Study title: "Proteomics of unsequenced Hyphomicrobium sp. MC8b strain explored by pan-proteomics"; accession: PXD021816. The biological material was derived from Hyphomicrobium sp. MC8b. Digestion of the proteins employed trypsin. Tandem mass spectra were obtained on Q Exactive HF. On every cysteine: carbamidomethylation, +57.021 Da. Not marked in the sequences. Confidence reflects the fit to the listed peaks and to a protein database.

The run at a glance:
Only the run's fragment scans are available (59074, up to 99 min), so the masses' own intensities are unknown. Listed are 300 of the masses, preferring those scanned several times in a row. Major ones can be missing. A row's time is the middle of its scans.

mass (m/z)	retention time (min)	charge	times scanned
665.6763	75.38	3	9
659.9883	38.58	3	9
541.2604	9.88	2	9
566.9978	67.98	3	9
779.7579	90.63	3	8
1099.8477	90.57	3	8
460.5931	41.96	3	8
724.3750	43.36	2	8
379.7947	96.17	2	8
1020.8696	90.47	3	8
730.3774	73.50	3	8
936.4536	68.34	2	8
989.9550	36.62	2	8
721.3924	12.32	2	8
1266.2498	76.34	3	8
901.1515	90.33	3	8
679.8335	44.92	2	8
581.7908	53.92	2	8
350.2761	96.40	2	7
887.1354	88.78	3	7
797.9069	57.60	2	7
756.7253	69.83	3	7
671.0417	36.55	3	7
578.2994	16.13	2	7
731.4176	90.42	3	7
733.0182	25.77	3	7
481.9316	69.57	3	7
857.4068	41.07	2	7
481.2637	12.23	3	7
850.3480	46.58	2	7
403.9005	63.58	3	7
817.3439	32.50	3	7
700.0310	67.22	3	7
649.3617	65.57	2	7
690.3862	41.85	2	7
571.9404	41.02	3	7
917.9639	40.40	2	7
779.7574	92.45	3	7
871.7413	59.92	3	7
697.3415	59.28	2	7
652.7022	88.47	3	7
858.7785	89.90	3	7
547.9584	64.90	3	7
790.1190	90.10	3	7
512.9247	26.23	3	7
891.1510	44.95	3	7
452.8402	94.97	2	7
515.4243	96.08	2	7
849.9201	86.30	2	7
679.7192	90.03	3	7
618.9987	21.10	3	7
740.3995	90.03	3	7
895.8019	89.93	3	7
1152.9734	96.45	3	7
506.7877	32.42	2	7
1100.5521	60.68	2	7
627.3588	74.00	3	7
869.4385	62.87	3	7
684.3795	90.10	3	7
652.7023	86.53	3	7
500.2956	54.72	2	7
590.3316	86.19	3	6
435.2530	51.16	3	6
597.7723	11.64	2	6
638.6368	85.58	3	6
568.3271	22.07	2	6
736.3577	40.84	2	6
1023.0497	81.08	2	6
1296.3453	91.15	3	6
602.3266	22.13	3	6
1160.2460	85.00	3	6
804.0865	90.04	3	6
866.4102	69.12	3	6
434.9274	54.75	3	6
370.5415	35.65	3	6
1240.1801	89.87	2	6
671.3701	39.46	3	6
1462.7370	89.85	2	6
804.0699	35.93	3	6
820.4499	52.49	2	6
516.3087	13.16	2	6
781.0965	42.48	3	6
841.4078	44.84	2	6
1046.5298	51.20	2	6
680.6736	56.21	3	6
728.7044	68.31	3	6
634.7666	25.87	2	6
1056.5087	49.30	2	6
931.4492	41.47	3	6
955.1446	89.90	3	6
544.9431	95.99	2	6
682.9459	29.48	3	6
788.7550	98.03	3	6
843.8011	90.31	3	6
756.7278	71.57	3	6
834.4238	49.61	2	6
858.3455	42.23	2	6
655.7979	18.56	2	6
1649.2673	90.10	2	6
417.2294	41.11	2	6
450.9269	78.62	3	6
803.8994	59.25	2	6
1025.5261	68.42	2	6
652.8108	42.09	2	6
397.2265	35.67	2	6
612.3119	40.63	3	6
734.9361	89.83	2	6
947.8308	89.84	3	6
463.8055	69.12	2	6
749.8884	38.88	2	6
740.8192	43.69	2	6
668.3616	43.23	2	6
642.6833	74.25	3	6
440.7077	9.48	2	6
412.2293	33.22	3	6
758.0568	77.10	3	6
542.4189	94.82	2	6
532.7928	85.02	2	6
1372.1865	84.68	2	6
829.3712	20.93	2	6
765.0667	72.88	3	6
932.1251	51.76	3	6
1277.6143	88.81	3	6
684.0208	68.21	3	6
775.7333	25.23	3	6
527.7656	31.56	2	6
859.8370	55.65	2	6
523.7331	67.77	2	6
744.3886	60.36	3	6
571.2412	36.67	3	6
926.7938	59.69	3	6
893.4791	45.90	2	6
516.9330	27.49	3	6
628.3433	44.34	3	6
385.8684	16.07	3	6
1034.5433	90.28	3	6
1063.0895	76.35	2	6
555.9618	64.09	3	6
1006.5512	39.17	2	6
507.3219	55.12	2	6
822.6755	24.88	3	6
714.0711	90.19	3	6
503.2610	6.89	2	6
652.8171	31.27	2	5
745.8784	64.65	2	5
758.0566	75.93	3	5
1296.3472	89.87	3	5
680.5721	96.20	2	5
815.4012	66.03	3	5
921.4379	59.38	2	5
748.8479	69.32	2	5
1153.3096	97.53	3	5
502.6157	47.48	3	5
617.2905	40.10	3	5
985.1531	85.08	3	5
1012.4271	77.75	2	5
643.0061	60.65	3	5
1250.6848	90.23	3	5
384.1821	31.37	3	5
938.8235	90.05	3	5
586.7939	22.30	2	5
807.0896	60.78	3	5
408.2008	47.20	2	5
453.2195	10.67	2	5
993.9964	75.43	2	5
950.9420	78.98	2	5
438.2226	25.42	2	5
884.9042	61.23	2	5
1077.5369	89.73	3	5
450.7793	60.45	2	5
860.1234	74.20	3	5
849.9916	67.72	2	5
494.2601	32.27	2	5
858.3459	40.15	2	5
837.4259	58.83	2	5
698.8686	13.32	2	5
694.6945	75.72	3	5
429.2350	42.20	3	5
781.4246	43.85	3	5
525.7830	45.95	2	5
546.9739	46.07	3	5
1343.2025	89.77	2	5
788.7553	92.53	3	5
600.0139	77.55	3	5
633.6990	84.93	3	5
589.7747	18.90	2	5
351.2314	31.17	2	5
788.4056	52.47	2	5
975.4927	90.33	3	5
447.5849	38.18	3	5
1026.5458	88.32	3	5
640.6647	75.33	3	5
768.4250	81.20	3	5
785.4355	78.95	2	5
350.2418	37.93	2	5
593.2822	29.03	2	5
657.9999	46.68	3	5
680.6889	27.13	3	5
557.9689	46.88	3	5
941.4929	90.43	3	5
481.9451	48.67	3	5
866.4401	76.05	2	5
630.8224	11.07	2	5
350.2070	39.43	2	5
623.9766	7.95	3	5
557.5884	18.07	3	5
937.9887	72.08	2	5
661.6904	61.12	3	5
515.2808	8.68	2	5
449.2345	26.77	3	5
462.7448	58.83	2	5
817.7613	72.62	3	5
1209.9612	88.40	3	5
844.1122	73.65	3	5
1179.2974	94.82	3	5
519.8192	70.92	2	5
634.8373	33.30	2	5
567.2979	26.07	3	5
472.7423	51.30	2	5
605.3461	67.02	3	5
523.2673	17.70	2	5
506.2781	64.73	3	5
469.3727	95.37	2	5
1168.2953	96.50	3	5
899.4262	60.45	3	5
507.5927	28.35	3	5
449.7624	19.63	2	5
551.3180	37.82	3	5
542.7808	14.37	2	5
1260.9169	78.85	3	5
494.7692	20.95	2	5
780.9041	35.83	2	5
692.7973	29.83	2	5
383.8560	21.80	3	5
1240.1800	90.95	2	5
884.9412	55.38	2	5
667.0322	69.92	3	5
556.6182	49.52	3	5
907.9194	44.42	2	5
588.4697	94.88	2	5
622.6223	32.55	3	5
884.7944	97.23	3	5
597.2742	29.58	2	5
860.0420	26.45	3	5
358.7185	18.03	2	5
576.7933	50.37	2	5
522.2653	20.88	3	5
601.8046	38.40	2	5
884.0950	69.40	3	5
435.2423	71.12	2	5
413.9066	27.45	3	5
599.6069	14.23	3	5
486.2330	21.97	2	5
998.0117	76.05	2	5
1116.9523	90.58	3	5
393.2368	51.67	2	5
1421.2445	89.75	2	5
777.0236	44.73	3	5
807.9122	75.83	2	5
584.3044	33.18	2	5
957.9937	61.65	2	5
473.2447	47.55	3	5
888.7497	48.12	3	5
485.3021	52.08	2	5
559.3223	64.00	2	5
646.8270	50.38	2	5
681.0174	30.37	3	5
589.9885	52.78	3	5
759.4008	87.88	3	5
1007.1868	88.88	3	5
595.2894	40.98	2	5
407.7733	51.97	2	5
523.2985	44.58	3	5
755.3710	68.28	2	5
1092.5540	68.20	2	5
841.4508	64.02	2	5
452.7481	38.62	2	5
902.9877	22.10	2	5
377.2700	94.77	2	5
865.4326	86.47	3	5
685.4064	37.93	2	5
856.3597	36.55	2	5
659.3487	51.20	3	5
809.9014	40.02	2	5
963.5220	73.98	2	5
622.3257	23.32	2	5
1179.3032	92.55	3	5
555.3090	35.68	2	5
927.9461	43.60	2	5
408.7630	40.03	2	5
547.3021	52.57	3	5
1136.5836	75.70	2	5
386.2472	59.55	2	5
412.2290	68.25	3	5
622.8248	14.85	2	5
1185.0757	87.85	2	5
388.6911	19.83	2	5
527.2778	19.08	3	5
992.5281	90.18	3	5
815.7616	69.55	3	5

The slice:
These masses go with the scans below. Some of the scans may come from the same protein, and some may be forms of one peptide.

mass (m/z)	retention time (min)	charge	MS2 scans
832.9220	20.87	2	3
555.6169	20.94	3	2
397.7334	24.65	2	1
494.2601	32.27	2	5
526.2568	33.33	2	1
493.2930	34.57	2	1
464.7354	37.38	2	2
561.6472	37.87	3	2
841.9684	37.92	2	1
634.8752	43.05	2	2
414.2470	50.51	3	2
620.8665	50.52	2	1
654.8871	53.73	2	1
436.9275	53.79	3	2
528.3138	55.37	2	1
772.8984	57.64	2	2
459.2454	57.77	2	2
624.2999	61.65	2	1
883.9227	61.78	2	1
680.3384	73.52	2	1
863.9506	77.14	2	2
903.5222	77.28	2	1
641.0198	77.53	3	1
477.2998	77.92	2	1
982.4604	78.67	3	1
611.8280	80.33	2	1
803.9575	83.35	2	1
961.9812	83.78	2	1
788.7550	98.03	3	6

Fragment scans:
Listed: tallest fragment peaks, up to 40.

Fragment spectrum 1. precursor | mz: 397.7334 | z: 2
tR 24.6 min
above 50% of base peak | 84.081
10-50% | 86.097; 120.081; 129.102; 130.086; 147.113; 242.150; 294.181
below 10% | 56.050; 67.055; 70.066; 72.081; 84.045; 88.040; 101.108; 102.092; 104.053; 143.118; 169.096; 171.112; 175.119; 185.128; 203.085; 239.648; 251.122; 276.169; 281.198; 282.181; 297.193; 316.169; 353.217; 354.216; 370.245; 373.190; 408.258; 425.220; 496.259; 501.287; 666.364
Annotation:
mz,ion
147.113,y1 +K
294.181,y2 +F
425.220,y3 +M
496.259,y4 +A
666.364,y6 +GI
370.245,b4
501.287,b5 +M
129.102,y1-H2O
130.086,y1-NH3
276.169,y2-H2O
169.096,b2-NH3
281.198,b3-H2O
282.181,b3-NH3
353.217,b4-NH3
316.169,b6-NH3++
101.108,a1
242.150,internal GIA
373.190,internal GIAM
84.081,Imm-K-NH3
86.097,Imm-L/I
104.053,Imm-M
120.081,Imm-F
What it could be:
* KGIAMFK: secure
Protein: Iron-sulfur cluster carrier protein (SAMN04488557_2739, A0A1I7NPZ0, Hyphomicrobium facile)

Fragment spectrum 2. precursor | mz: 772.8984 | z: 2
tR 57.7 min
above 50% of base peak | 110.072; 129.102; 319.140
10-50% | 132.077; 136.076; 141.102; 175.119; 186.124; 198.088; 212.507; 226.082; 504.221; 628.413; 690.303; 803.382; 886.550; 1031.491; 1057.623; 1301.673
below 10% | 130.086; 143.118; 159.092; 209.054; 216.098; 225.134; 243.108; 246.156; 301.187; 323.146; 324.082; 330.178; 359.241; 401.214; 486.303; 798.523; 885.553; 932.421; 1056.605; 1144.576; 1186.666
Annotation:
mz,ion
319.140,y2 +H[Oxidation]F
504.221,y4 +GQ
690.303,y5 +W
803.382,y6 +I
932.421,y7 +E
1031.491,y8 +V
1144.576,y9 +I
186.124,b2 +GK
330.178,b4 +GS
401.214,b5 +A
225.134,b3-H2O
198.088,internal GSA-H2O
216.098,internal GSA
110.072,Imm-H
159.092,Imm-W
What it could be:
* GKGSAIVEIWGQH[Oxidation]F: favoured
Protein: DUF2541 domain-containing protein (SAMN04488557_3107, A0A1I7NRN2, Hyphomicrobium facile), if the peptide is right

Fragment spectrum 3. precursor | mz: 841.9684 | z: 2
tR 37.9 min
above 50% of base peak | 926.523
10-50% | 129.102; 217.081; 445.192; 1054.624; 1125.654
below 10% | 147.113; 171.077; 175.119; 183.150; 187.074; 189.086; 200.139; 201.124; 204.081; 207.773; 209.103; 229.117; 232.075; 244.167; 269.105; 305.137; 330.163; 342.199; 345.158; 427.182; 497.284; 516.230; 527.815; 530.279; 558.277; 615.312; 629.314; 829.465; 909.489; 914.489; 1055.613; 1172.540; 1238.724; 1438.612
Annotation:
mz,ion
175.119,y1 +R
829.465,y8
926.523,y9 +P
1054.624,y10 +K
527.815,y10++
1125.654,y11 +A
1238.724,y12 +I
217.081,b2 +TD
330.163,b3 +I
445.192,b4 +D
558.277,b5 +I
629.314,b6 +A
909.489,y9-NH3
427.182,b4-H2O
189.086,a2
530.279,a5
200.139,internal AK
201.124,internal DI-CO
229.117,internal DI
342.199,internal IDI
What it could be:
* TDIDIAKPGPIMAGKR: secure

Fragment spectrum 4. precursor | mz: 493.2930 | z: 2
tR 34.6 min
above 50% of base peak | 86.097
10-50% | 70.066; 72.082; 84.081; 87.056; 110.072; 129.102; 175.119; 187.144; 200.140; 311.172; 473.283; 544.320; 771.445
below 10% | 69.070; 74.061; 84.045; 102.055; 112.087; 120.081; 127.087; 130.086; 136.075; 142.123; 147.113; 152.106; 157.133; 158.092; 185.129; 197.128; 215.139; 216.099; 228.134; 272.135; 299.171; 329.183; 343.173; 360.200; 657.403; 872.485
Annotation:
mz,ion
175.119,y1 +R
360.200,y3 +AN
473.283,y4 +L
544.320,y5 +A
657.403,y6 +I
771.445,y7 +N
872.485,y8 +T
215.139,b2 +IT
329.183,b3 +N
158.092,y1-NH3
272.135,y2-NH3
343.173,y3-NH3
197.128,b2-H2O
311.172,b3-H2O
187.144,a2
157.133,internal IA-CO
185.129,internal IA
200.140,internal NI-CO
216.099,internal TN
228.134,internal NI
299.171,internal NIA
74.061,Imm-T
86.097,Imm-L/I
87.056,Imm-N
112.087,Imm-R-NH3
What it could be:
* ITNIALANR: secure
Protein: DNA-binding transcriptional regulator, Lrp family (SAMN04488557_4066, A0A1I7NWP1, Hyphomicrobium facile)

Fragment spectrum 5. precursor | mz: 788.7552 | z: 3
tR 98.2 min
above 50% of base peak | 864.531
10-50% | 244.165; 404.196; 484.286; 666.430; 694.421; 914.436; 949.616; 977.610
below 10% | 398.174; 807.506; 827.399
Annotation:
mz,ion
244.165,y2 +PK
404.196,y3 +C
827.399,y6 +YFL
914.436,y7 +S
484.286,b4
694.421,b6 +PI
807.506,b7 +L
864.531,b8 +G
977.610,b9 +I
666.430,a6
949.616,a9
What it could be:
* RVEVPILGIVENMSYFLCPK: probable
Protein: a variant or close relative of Iron-sulfur cluster carrier protein (SAMN04488557_2739, A0A1I7NPZ0, Hyphomicrobium facile)

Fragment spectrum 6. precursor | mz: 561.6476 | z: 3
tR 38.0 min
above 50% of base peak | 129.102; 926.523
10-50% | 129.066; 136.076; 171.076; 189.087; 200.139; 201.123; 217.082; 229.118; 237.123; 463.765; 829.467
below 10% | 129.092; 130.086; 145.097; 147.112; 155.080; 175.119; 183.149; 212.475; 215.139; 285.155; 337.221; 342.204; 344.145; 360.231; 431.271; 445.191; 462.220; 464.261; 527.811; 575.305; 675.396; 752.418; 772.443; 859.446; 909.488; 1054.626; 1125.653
Same neutral mass as scan 3, at another charge and at about the same time. The peaks in common include scan 3's b2, b4, y1, y8, y9, y10, y10++ and y11.
Annotation:
mz,ion
175.119,y1 +R
360.231,y3 +GK
431.271,y4 +A
675.396,y6 +IM
772.443,y7 +P
829.467,y8 +G
926.523,y9 +P
463.765,y9++
1054.626,y10 +K
527.811,y10++
1125.653,y11 +A
217.082,b2 +TD
445.191,b4 +ID
909.488,y9-NH3
189.087,a2
129.066,internal AG
155.080,internal PG
200.139,internal AK
201.123,internal DI-CO
229.118,internal DI
342.204,internal IDI
344.145,internal DID
What it could be:
* TDIDIAKPGPIMAGKR: secure

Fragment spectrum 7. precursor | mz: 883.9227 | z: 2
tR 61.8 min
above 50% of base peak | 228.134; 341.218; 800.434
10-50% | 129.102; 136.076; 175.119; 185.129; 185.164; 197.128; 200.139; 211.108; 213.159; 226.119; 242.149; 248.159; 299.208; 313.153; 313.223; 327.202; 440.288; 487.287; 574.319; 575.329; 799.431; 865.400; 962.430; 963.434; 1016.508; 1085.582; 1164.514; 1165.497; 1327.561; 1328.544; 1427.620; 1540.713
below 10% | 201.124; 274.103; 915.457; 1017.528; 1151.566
Annotation:
mz,ion
175.119,y1 +R
962.430,y8
1164.514,y10 +SD
1327.561,y11 +Y
228.134,b2 +VQ
341.218,b3 +I
440.288,b4 +V
211.108,b2-NH3
200.139,a2
313.223,a3
136.076,Imm-Y
963.434,y8 13C
What it could be:
* VQIVYSDGSVWNEDR: probable
Protein: DUF2541 domain-containing protein (SAMN04488557_3107, A0A1I7NRN2, Hyphomicrobium facile)

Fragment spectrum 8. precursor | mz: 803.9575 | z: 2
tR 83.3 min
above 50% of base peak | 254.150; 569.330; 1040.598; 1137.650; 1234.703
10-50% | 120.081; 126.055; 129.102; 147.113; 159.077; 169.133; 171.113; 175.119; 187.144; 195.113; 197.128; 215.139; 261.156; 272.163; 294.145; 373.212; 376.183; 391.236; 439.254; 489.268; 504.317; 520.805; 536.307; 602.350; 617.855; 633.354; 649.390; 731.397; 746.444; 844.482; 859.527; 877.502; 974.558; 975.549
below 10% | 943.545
Annotation:
mz,ion
147.113,y1 +K
261.156,y3 +GG
376.183,y4 +D
489.268,y5 +I
943.545,y9
1040.598,y10 +P
520.805,y10++
1137.650,y11 +P
569.330,y11++
1234.703,y12 +P
617.855,y12++
159.077,b2 +GT
272.163,b3 +L
373.212,b4 +T
129.102,y1-H2O
254.150,b3-H2O
187.144,internal TL-CO
195.113,internal PP
197.128,internal TL-H2O
215.139,internal TL
649.390,internal PPLLEV
What it could be:
* GTLTPPPLLEVIDGGK: secure
Protein: Iron-sulfur cluster carrier protein (SAMN04488557_2739, A0A1I7NPZ0, Hyphomicrobium facile)

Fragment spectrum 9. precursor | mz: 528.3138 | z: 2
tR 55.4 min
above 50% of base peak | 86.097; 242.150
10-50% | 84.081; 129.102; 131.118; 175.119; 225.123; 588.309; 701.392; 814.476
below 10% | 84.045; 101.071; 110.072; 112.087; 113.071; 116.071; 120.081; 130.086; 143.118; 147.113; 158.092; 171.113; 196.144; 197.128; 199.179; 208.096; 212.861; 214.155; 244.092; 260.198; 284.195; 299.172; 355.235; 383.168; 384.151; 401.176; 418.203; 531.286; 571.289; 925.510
Annotation:
mz,ion
175.119,y1 +R
418.203,y3 +QD
531.286,y4 +I
588.309,y5 +G
701.392,y6 +I
814.476,y7 +I
242.150,b2 +LQ
355.235,b3 +I
158.092,y1-NH3
401.176,y3-NH3
925.510,y8-NH3
225.123,b2-NH3
214.155,a2
143.118,internal IG-CO
171.113,internal IG
244.092,internal QD
284.195,internal IIG
299.172,internal GIQ
84.045,Imm-Q-NH3
86.097,Imm-L/I
101.071,Imm-Q
112.087,Imm-R-NH3
What it could be:
* LQIIGIQDR: secure
Protein: DUF2541 domain-containing protein (SAMN04488557_3107, A0A1I7NRN2, Hyphomicrobium facile)

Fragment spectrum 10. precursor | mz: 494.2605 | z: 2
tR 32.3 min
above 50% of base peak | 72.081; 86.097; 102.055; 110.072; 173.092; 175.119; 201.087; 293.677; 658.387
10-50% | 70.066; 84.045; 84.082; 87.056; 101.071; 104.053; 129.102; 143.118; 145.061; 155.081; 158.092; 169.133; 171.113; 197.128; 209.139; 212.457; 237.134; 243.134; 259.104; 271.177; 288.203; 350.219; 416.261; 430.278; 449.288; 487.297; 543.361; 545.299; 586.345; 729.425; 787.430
Annotation:
mz,ion
175.119,y1 +R
288.203,y2 +L
416.261,y3 +Q
545.299,y4 +E
658.387,y5 +L
787.430,y6 +E
201.087,b2 +AE
158.092,y1-NH3
271.177,y2-NH3
173.092,a2
84.045,Imm-E-H2O
86.097,Imm-L/I
101.071,Imm-Q
102.055,Imm-E
What it could be:
* AEELEQLR: secure
Protein: Iron-sulfur cluster carrier protein (SAMN04488557_2739, A0A1I7NPZ0, Hyphomicrobium facile)

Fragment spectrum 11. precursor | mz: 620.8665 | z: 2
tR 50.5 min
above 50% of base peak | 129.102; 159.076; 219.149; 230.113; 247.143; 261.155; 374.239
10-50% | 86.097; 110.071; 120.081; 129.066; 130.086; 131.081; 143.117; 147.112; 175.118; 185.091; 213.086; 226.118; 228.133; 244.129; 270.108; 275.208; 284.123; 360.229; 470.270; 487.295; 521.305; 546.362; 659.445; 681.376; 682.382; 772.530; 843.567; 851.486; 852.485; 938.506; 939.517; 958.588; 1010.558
Annotation:
mz,ion
147.112,y1 +K
275.208,y2 +K
546.362,y5 +ASL
659.445,y6 +I
772.530,y7 +L
843.567,y8 +A
958.588,y9 +D
129.066,b2 +AG
129.102,y1-H2O
130.086,y1-NH3
86.097,Imm-L/I
What it could be:
* AGGPDALIASLKK: secure
Protein: Phospholipid transport system substrate-binding protein (SAMN04488557_2535, A0A1I7NKP6, Hyphomicrobium facile)

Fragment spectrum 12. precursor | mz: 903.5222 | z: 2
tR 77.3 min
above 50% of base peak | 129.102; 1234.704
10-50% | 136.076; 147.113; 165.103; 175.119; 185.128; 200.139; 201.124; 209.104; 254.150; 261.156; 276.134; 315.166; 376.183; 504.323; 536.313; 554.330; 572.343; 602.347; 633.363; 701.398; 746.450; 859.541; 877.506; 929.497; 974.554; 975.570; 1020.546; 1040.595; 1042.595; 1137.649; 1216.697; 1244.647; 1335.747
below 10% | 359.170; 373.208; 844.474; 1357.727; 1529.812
Compared with scan 8, the neutral mass is about 199.13 Da heavier. The peaks in common include scan 8's y1, y3, y4, y10, y11 and y12. Shifted by that mass: that scan's b4 to 572.343 (b6 here).
Annotation:
mz,ion
147.113,y1 +K
261.156,y3 +GG
376.183,y4 +D
1040.595,y10
1137.649,y11 +P
1234.704,y12 +P
1335.747,y13 +T
200.139,b2 +AK
572.343,b6
129.102,y1-H2O
1216.697,y12-H2O
554.330,b6-H2O
373.208,internal GTLT
What it could be:
* AKGTLTPPPLLEVIDGGK: probable
Protein: Iron-sulfur cluster carrier protein (SAMN04488557_2739, A0A1I7NPZ0, Hyphomicrobium facile)

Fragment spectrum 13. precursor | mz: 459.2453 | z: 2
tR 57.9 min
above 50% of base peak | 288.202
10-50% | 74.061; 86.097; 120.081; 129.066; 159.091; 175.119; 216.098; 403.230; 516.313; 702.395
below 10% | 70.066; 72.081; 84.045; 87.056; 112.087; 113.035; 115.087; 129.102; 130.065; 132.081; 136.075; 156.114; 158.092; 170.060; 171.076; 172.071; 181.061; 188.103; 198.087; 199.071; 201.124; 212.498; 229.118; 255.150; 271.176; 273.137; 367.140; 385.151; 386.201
Annotation:
mz,ion
175.119,y1 +R
288.202,y2 +L
403.230,y3 +D
516.313,y4 +I
702.395,y5 +W
216.098,b2 +TN
158.092,y1-NH3
271.176,y2-NH3
386.201,y3-NH3
198.087,b2-H2O
199.071,b2-NH3
385.151,b3-NH3
74.061,a1
188.103,a2
201.124,internal ID-CO
229.118,internal ID
86.097,Imm-L/I
87.056,Imm-N
112.087,Imm-R-NH3
159.091,Imm-W
What it could be:
* TNWIDLR: secure
Protein: DUF2541 domain-containing protein (SAMN04488557_3107, A0A1I7NRN2, Hyphomicrobium facile)

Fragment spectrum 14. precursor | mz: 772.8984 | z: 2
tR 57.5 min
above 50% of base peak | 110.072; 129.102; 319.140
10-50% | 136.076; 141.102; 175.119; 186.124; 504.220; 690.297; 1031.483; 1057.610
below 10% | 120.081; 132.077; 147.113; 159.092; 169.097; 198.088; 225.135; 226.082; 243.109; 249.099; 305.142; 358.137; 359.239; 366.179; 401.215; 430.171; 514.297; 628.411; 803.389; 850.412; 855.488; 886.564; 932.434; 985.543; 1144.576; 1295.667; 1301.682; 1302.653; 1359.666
Annotation:
mz,ion
319.140,y2 +H[Oxidation]F
504.220,y4 +GQ
690.297,y5 +W
803.389,y6 +I
932.434,y7 +E
1031.483,y8 +V
1144.576,y9 +I
1302.653,y11 +SA
1359.666,y12 +G
186.124,b2 +GK
401.215,b5 +GSA
514.297,b6 +I
855.488,b9 +VEI
430.171,y3-NH3
169.097,b2-NH3
225.135,b3-H2O
110.072,Imm-H
120.081,Imm-F
159.092,Imm-W
What it could be:
* GKGSAIVEIWGQH[Oxidation]F: favoured
Protein: DUF2541 domain-containing protein (SAMN04488557_3107, A0A1I7NRN2, Hyphomicrobium facile), if the peptide is right

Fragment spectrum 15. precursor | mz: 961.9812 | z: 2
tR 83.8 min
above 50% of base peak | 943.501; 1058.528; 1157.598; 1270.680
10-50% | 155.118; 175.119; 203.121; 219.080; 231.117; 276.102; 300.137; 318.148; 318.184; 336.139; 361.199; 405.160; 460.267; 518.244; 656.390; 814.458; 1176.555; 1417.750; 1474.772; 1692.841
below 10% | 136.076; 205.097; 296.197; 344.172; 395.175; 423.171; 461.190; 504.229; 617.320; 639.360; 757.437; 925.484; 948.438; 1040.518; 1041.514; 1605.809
Annotation:
mz,ion
175.119,y1 +R
361.199,y2 +W
460.267,y3 +V
656.390,y5 +PV
757.437,y6 +T
814.458,y7 +G
943.501,y8 +E
1058.528,y9 +D
1157.598,y10 +V
1270.680,y11 +L
1417.750,y12 +F
1474.772,y13 +G
1605.809,y14 +M
1692.841,y15 +S
231.117,b2 +VM
318.148,b3 +S
344.172,y2-NH3
639.360,y5-NH3
925.484,y8-H2O
1040.518,y9-H2O
300.137,b3-H2O
203.121,a2
205.097,internal GF
219.080,internal MS
276.102,internal SMG
296.197,internal PVV
318.184,internal GFL
336.139,internal MGF
423.171,internal SMGF
1041.514,y9-H2O 13C
What it could be:
* VMSMGFLVDEGTPVVWR: secure
Protein: Iron-sulfur cluster carrier protein (SAMN04488557_2739, A0A1I7NPZ0, Hyphomicrobium facile)

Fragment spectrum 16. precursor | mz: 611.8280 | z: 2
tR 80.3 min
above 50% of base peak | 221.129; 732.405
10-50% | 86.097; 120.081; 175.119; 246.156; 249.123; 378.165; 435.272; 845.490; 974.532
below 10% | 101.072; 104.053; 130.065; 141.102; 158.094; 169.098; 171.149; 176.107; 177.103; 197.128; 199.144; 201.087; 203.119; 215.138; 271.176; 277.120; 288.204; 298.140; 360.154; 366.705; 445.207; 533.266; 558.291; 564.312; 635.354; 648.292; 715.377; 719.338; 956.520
Annotation:
mz,ion
175.119,y1 +R
288.204,y2 +L
435.272,y3 +F
564.312,y4 +E
635.354,y5 +A
732.405,y6 +P
366.705,y6++
845.490,y7 +L
974.532,y8 +E
249.123,b2 +TF
378.165,b3 +E
158.094,y1-NH3
271.176,y2-NH3
715.377,y6-NH3
956.520,y8-H2O
360.154,b3-H2O
221.129,a2
141.102,internal PA-CO
169.098,internal PA
201.087,internal AE
277.120,internal FE
298.140,internal PAE
445.207,internal PAEF
558.291,internal PAEFL
86.097,Imm-L/I
120.081,Imm-F
What it could be:
* TFELPAEFLR: secure
Protein: Iron-sulfur cluster carrier protein (SAMN04488557_2739, A0A1I7NPZ0, Hyphomicrobium facile)

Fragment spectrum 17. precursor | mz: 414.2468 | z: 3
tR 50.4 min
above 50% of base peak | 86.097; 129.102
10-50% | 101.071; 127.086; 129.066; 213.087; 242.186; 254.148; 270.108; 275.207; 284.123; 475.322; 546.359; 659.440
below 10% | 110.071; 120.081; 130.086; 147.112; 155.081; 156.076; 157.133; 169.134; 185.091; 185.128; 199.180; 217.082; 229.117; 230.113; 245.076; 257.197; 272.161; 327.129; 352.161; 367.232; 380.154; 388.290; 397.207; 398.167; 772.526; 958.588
Same neutral mass as scan 11, at another charge and at about the same time. Shared peaks include scan 11's b2, y1, y2, y5, y6, y7 and y9.
Annotation:
mz,ion
147.112,y1 +K
275.207,y2 +K
388.290,y3 +L
475.322,y4 +S
546.359,y5 +A
659.440,y6 +I
772.526,y7 +L
958.588,y9 +DA
129.066,b2 +AG
398.167,b5 +GPD
129.102,y1-H2O
130.086,y1-NH3
257.197,y2-H2O
380.154,b5-H2O
101.071,a2
127.086,internal GP-CO
155.081,internal GP
157.133,internal AL-CO
185.091,internal PD-CO
185.128,internal AL
213.087,internal PD
242.186,internal LK
254.148,internal IAS-H2O
270.108,internal GPD
272.161,internal IAS
284.123,internal PDA
327.129,internal GGPD
397.207,internal PDAL
86.097,Imm-L/I
What it could be:
* AGGPDALIASLKK: secure
Protein: Phospholipid transport system substrate-binding protein (SAMN04488557_2535, A0A1I7NKP6, Hyphomicrobium facile)

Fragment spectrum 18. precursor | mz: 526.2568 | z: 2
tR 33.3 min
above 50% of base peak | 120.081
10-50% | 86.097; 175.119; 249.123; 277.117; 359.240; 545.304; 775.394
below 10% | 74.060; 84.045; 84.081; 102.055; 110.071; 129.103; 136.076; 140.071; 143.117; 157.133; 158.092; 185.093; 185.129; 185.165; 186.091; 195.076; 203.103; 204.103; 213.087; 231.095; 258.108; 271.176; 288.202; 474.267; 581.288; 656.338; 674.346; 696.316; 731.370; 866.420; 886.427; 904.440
Annotation:
mz,ion
175.119,y1 +R
288.202,y2 +I
359.240,y3 +A
474.267,y4 +D
545.304,y5 +A
674.346,y6 +E
775.394,y7 +T
904.440,y8 +E
277.117,b2 +FE
158.092,y1-NH3
271.176,y2-NH3
656.338,y6-H2O
886.427,y8-H2O
249.123,a2
157.133,internal AI-CO
185.129,internal AI
258.108,internal ADA
74.060,Imm-T
84.045,Imm-E-H2O
86.097,Imm-L/I
102.055,Imm-E
120.081,Imm-F
What it could be:
* FETEADAIR: secure

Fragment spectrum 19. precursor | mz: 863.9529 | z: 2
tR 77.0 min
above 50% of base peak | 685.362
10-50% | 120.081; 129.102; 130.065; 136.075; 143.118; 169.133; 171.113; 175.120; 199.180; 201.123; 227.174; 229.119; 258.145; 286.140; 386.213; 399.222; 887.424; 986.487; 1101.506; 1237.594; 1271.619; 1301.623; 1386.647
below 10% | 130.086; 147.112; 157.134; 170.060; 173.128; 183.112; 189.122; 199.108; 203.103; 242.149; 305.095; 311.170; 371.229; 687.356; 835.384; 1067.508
Annotation: none
What it could be: not identified

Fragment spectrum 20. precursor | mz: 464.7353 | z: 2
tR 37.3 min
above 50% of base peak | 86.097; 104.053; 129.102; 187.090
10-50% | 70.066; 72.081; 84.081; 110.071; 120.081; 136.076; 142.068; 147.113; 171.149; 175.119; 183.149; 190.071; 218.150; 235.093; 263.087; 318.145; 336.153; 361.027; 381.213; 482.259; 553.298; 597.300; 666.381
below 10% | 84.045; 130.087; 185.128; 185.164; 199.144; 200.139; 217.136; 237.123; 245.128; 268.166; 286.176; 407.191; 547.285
Annotation:
mz,ion
147.113,y1 +K
218.150,y2 +A
381.213,y3 +Y
482.259,y4 +T
553.298,y5 +A
666.381,y6 +I
263.087,b2 +MM
129.102,y1-H2O
130.087,y1-NH3
200.139,y2-H2O
235.093,a2
185.128,internal IA
268.166,internal IAT-H2O
286.176,internal IAT
318.145,internal ATY-H2O
336.153,internal ATY
407.191,internal ATYA
84.081,Imm-K-NH3
86.097,Imm-L/I
104.053,Imm-M
136.076,Imm-Y
What it could be:
* MMIATYAK: secure
Protein: Phospholipid transport system substrate-binding protein (SAMN04488557_2535, A0A1I7NKP6, Hyphomicrobium facile)

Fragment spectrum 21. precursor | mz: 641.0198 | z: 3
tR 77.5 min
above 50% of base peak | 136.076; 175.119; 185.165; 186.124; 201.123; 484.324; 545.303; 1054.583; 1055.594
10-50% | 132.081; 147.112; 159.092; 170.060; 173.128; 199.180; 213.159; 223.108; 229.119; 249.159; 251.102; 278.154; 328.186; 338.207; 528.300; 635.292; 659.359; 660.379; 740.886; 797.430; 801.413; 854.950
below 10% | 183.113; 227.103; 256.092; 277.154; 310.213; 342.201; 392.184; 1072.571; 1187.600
Annotation: none
What it could be: no reliable match

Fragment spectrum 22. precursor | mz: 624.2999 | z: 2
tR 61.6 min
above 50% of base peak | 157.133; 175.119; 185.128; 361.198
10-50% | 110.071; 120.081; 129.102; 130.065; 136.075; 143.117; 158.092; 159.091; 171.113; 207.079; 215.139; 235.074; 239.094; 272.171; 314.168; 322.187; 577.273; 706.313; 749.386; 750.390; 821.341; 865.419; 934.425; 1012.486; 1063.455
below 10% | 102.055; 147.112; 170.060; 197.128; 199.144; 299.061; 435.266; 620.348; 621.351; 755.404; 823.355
Annotation:
mz,ion
175.119,y1 +R
361.198,y2 +W
577.273,y4 +TD
706.313,y5 +E
821.341,y6 +D
934.425,y7 +L
185.128,b2 +AI
314.168,b3 +E
158.092,y1-NH3
157.133,a2
102.055,Imm-E
159.091,Imm-W
What it could be:
* AIELDETDWR: secure
Protein: DNA-binding transcriptional regulator, Lrp family (SAMN04488557_4066, A0A1I7NWP1, Hyphomicrobium facile)

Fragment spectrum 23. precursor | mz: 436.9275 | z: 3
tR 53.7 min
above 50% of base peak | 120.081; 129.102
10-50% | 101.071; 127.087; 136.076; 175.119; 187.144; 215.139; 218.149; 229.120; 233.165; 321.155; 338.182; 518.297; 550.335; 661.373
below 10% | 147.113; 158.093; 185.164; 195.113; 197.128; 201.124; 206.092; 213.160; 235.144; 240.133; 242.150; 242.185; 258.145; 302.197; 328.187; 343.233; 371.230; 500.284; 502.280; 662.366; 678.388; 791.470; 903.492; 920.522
Annotation:
mz,ion
175.119,y1 +R
338.182,y2 +Y
550.335,y4 +LV
678.388,y5 +Q
791.470,y6 +I
920.522,y7 +E
518.297,b4
158.093,y1-NH3
321.155,y2-NH3
661.373,y5-NH3
903.492,y7-NH3
500.284,b4-H2O
233.165,a2
185.164,internal LV-CO
213.160,internal LV
240.133,internal KE-H2O
242.150,internal IQ
242.185,internal IK
258.145,internal KE
371.230,internal IKE
101.071,Imm-Q
120.081,Imm-F
136.076,Imm-Y
What it could be:
* FIKEIQLVYR: secure
Protein: DUF2541 domain-containing protein (SAMN04488557_3107, A0A1I7NRN2, Hyphomicrobium facile)

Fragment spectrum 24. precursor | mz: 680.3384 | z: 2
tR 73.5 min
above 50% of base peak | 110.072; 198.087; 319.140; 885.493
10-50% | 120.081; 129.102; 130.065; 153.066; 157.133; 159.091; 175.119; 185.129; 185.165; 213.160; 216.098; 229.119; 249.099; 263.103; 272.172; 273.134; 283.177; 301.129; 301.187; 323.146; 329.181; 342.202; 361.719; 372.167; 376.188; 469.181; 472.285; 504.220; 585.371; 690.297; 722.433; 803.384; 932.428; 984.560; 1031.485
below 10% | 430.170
Annotation:
mz,ion
319.140,y2 +H[Oxidation]F
504.220,y4 +GQ
690.297,y5 +W
803.384,y6 +I
932.428,y7 +E
1031.485,y8 +V
216.098,b3 +GSA
329.181,b4 +I
301.129,y2-H2O
430.170,y3-NH3
198.087,b3-H2O
301.187,a4
157.133,internal AI-CO
185.129,internal AI
185.165,internal IV-CO
213.160,internal IV
229.119,internal VE
342.202,internal IVE
372.167,internal WGQ
110.072,Imm-H
120.081,Imm-F
159.091,Imm-W
What it could be:
* GSAIVEIWGQH[Oxidation]F: favoured
Protein: DUF2541 domain-containing protein (SAMN04488557_3107, A0A1I7NRN2, Hyphomicrobium facile), if the peptide is right

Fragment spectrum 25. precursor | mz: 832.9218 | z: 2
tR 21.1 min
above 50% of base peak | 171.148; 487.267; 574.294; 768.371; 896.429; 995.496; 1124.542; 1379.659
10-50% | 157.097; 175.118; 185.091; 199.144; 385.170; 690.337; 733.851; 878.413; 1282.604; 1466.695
Annotation:
mz,ion
175.118,y1 +R
487.267,y4 +PSQ
574.294,y5 +S
768.371,y7 +GH
896.429,y8 +Q
995.496,y9 +V
1124.542,y10 +E
1282.604,y12 +SA
1379.659,y13 +P
690.337,y13++
1466.695,y14 +S
733.851,y14++
199.144,b2 +VV
878.413,y8-H2O
171.148,a2
157.097,internal SP-CO
185.091,internal SP
385.170,internal PSAE
What it could be:
* VVSPSAEVQGHSPSQR: secure
Protein: Iron-sulfur cluster carrier protein (SAMN04488557_2739, A0A1I7NPZ0, Hyphomicrobium facile)

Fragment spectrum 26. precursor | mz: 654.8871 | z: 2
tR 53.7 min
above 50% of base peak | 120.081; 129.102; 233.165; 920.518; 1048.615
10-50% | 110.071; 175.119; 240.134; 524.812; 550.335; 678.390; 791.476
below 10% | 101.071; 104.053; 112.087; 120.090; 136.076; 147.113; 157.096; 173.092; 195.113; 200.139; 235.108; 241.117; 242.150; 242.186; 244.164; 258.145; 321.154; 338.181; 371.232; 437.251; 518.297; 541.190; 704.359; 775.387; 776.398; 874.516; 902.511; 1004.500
Same neutral mass as scan 23, in a different charge state and at about the same time. Recurring here: scan 23's b4, y1, y2, y4, y5, y6 and y7.
Annotation:
mz,ion
175.119,y1 +R
338.181,y2 +Y
437.251,y3 +V
550.335,y4 +L
678.390,y5 +Q
791.476,y6 +I
920.518,y7 +E
1048.615,y8 +K
524.812,y8++
518.297,b4
321.154,y2-NH3
902.511,y7-H2O
233.165,a2
240.134,internal KE-H2O
242.150,internal IQ
242.186,internal IK
258.145,internal KE
101.071,Imm-Q
112.087,Imm-R-NH3
120.081,Imm-F
136.076,Imm-Y
What it could be:
* FIKEIQLVYR: secure
Protein: DUF2541 domain-containing protein (SAMN04488557_3107, A0A1I7NRN2, Hyphomicrobium facile)

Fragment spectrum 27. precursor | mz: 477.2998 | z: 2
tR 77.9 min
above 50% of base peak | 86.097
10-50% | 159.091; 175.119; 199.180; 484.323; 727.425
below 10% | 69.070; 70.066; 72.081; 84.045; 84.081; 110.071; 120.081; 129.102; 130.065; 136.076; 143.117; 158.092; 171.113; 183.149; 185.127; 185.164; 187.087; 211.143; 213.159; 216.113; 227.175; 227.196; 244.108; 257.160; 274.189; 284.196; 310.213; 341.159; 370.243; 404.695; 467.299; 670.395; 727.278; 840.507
Annotation:
mz,ion
175.119,y1 +R
274.189,y2 +V
484.323,y4 +PL
727.425,y6 +GW
840.507,y7 +L
227.175,b2 +IL
284.196,b3 +G
158.092,y1-NH3
257.160,y2-NH3
370.243,y3-NH3
467.299,y4-NH3
199.180,a2
143.117,internal LG-CO
171.113,internal LG
183.149,internal PL-CO
185.164,internal LV-CO
211.143,internal PL
213.159,internal LV
216.113,internal GW-CO
244.108,internal GW
310.213,internal PLV
341.159,internal GWP
70.066,Imm-P
72.081,Imm-V
86.097,Imm-L/I
159.091,Imm-W
What it could be:
* ILGWPLVR: secure
Protein: DNA-binding transcriptional regulator, Lrp family (SAMN04488557_4066, A0A1I7NWP1, Hyphomicrobium facile)

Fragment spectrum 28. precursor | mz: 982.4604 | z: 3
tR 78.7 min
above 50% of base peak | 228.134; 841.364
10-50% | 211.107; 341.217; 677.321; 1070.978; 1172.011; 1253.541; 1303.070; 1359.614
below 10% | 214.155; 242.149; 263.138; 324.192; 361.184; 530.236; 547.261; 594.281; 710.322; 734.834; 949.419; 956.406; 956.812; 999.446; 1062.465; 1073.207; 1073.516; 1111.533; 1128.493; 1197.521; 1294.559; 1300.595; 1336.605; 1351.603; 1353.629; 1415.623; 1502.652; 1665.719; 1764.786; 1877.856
Relative to scan 7, the neutral mass is about 1178.53 Da heavier. Shared peaks include scan 7's b2 and b3. Moved by the same mass: that scan's y1 to 1353.629 (y10 here).
Annotation:
mz,ion
361.184,y3 +GER
547.261,y4 +W
710.322,y5 +Y
841.364,y6 +M
1197.521,y9 +QID
1353.629,y10 +R
677.321,y10++
734.834,y11++ +D
949.419,y14++ +WNE
1070.978,y17++ +GSV
1128.493,y18++ +D
1172.011,y19++ +S
1253.541,y20++ +Y
1303.070,y21++ +V
1359.614,y22++ +I
228.134,b2 +VQ
341.217,b3 +I
530.236,y4-NH3
1336.605,y10-NH3
1062.465,y17-NH3++
1294.559,y21-NH3++
211.107,b2-NH3
324.192,b3-NH3
214.155,internal QI-CO
242.149,internal QI
263.138,internal VY
What it could be:
* VQIVYSDGSVWNEDRQIDMYWGER: secure
Protein: DUF2541 domain-containing protein (SAMN04488557_3107, A0A1I7NRN2, Hyphomicrobium facile)

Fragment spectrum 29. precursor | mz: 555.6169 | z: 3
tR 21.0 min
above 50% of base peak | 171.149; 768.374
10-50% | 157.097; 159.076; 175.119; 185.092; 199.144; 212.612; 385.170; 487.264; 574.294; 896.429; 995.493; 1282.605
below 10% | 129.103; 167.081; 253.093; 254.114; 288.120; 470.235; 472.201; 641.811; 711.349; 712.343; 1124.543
The same neutral mass as scan 25, in a different charge state and at about the same time. Recurring here: scan 25's y1, y4, y5, y7, y8, y9, y10 and y12.
Annotation:
mz,ion
175.119,y1 +R
487.264,y4 +PSQ
574.294,y5 +S
711.349,y6 +H
768.374,y7 +G
896.429,y8 +Q
995.493,y9 +V
1124.543,y10 +E
1282.605,y12 +SA
641.811,y12++
199.144,b2 +VV
470.235,y4-NH3
171.149,a2
157.097,internal SP-CO
159.076,internal SA
167.081,internal SP-H2O
185.092,internal SP
288.120,internal SAE
385.170,internal PSAE
What it could be:
* VVSPSAEVQGHSPSQR: secure
Protein: Iron-sulfur cluster carrier protein (SAMN04488557_2739, A0A1I7NPZ0, Hyphomicrobium facile)

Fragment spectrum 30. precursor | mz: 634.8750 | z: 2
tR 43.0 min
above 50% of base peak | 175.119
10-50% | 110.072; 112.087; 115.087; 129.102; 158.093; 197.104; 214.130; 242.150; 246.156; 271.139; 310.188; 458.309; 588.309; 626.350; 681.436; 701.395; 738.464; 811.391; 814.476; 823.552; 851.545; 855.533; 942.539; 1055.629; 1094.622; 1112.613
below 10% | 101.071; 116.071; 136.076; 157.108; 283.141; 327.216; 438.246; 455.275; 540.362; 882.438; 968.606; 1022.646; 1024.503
Relative to scan 9, the neutral mass is about 213.12 Da heavier. Shared peaks include scan 9's y1, y5, y6 and y7. Shifted by that mass: scan 9's b2 to 455.275 (b4 here).
Annotation:
mz,ion
175.119,y1 +R
588.309,y5
701.395,y6 +I
814.476,y7 +I
942.539,y8 +Q
1055.629,y9 +L
214.130,b2 +GR
327.216,b3 +L
455.275,b4 +Q
681.436,b6 +II
738.464,b7 +G
851.545,b8 +I
1094.622,b10 +QD
157.108,y1-H2O
158.093,y1-NH3
197.104,b2-NH3
310.188,b3-NH3
438.246,b4-NH3
823.552,a8
626.350,precursor-NH3++
242.150,internal LQ
101.071,Imm-Q
112.087,Imm-R-NH3
What it could be:
* GRLQIIGIQDR: secure
Protein: DUF2541 domain-containing protein (SAMN04488557_3107, A0A1I7NRN2, Hyphomicrobium facile)

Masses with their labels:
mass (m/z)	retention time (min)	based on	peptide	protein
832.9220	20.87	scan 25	VVSPSAEVQGHSPSQR	Iron-sulfur cluster carrier protein (A0A1I7NPZ0)
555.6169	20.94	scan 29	VVSPSAEVQGHSPSQR	Iron-sulfur cluster carrier protein (A0A1I7NPZ0)
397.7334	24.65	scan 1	KGIAMFK	Iron-sulfur cluster carrier protein (A0A1I7NPZ0)
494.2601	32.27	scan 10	AEELEQLR	Iron-sulfur cluster carrier protein (A0A1I7NPZ0)
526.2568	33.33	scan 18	FETEADAIR	-
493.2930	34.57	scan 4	ITNIALANR	DNA-binding transcriptional regulator, Lrp family (A0A1I7NWP1)
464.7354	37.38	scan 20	MMIATYAK	Phospholipid transport system substrate-binding protein (A0A1I7NKP6)
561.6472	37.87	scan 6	TDIDIAKPGPIMAGKR	-
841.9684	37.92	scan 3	TDIDIAKPGPIMAGKR	-
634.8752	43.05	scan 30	GRLQIIGIQDR	DUF2541 domain-containing protein (A0A1I7NRN2)
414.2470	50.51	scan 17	AGGPDALIASLKK	Phospholipid transport system substrate-binding protein (A0A1I7NKP6)
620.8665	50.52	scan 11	AGGPDALIASLKK	Phospholipid transport system substrate-binding protein (A0A1I7NKP6)
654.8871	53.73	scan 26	FIKEIQLVYR	DUF2541 domain-containing protein (A0A1I7NRN2)
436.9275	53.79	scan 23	FIKEIQLVYR	DUF2541 domain-containing protein (A0A1I7NRN2)
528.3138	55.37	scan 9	LQIIGIQDR	DUF2541 domain-containing protein (A0A1I7NRN2)
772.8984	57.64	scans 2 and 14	GKGSAIVEIWGQH[Oxidation]F (uncertain)	DUF2541 domain-containing protein (A0A1I7NRN2), if the peptide is right
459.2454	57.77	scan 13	TNWIDLR	DUF2541 domain-containing protein (A0A1I7NRN2)
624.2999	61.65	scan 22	AIELDETDWR	DNA-binding transcriptional regulator, Lrp family (A0A1I7NWP1)
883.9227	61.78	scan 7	VQIVYSDGSVWNEDR	DUF2541 domain-containing protein (A0A1I7NRN2)
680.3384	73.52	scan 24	GSAIVEIWGQH[Oxidation]F (uncertain)	DUF2541 domain-containing protein (A0A1I7NRN2), if the peptide is right
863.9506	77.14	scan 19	unknown	-
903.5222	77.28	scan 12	AKGTLTPPPLLEVIDGGK	Iron-sulfur cluster carrier protein (A0A1I7NPZ0)
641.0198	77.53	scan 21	unknown	-
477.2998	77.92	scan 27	ILGWPLVR	DNA-binding transcriptional regulator, Lrp family (A0A1I7NWP1)
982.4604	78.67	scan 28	VQIVYSDGSVWNEDRQIDMYWGER	DUF2541 domain-containing protein (A0A1I7NRN2)
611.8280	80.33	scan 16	TFELPAEFLR	Iron-sulfur cluster carrier protein (A0A1I7NPZ0)
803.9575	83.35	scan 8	GTLTPPPLLEVIDGGK	Iron-sulfur cluster carrier protein (A0A1I7NPZ0)
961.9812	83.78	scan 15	VMSMGFLVDEGTPVVWR	Iron-sulfur cluster carrier protein (A0A1I7NPZ0)
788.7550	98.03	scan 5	RVEVPILGIVENMSYFLCPK	a variant or close relative of Iron-sulfur cluster carrier protein (A0A1I7NPZ0)

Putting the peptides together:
- Scans 1, 5, 8, 10, 12, 15, 16, 25 and 29: 8 peptides of Iron-sulfur cluster carrier protein (SAMN04488557_2739, A0A1I7NPZ0, Hyphomicrobium facile) or of its close relatives.
- Scans 4, 22 and 27: 3 peptides of DNA-binding transcriptional regulator, Lrp family (SAMN04488557_4066, A0A1I7NWP1, Hyphomicrobium facile). These scans cover residues 2-11, 22-30 and 90-97 of its 162 residues.
- Scans 7, 9, 13, 23, 26, 28 and 30: 6 peptides of DUF2541 domain-containing protein (SAMN04488557_3107, A0A1I7NRN2, Hyphomicrobium facile). These scans cover residues 86-109, 136-146, 263-269 and 273-282 of its 429 residues. Scans 2, 14 and 24 may belong here too.
- Scans 11, 17 and 20: 2 peptides of Phospholipid transport system substrate-binding protein (SAMN04488557_2535, A0A1I7NKP6, Hyphomicrobium facile). These scans cover residues 106-113 and 190-202 of its 211 residues.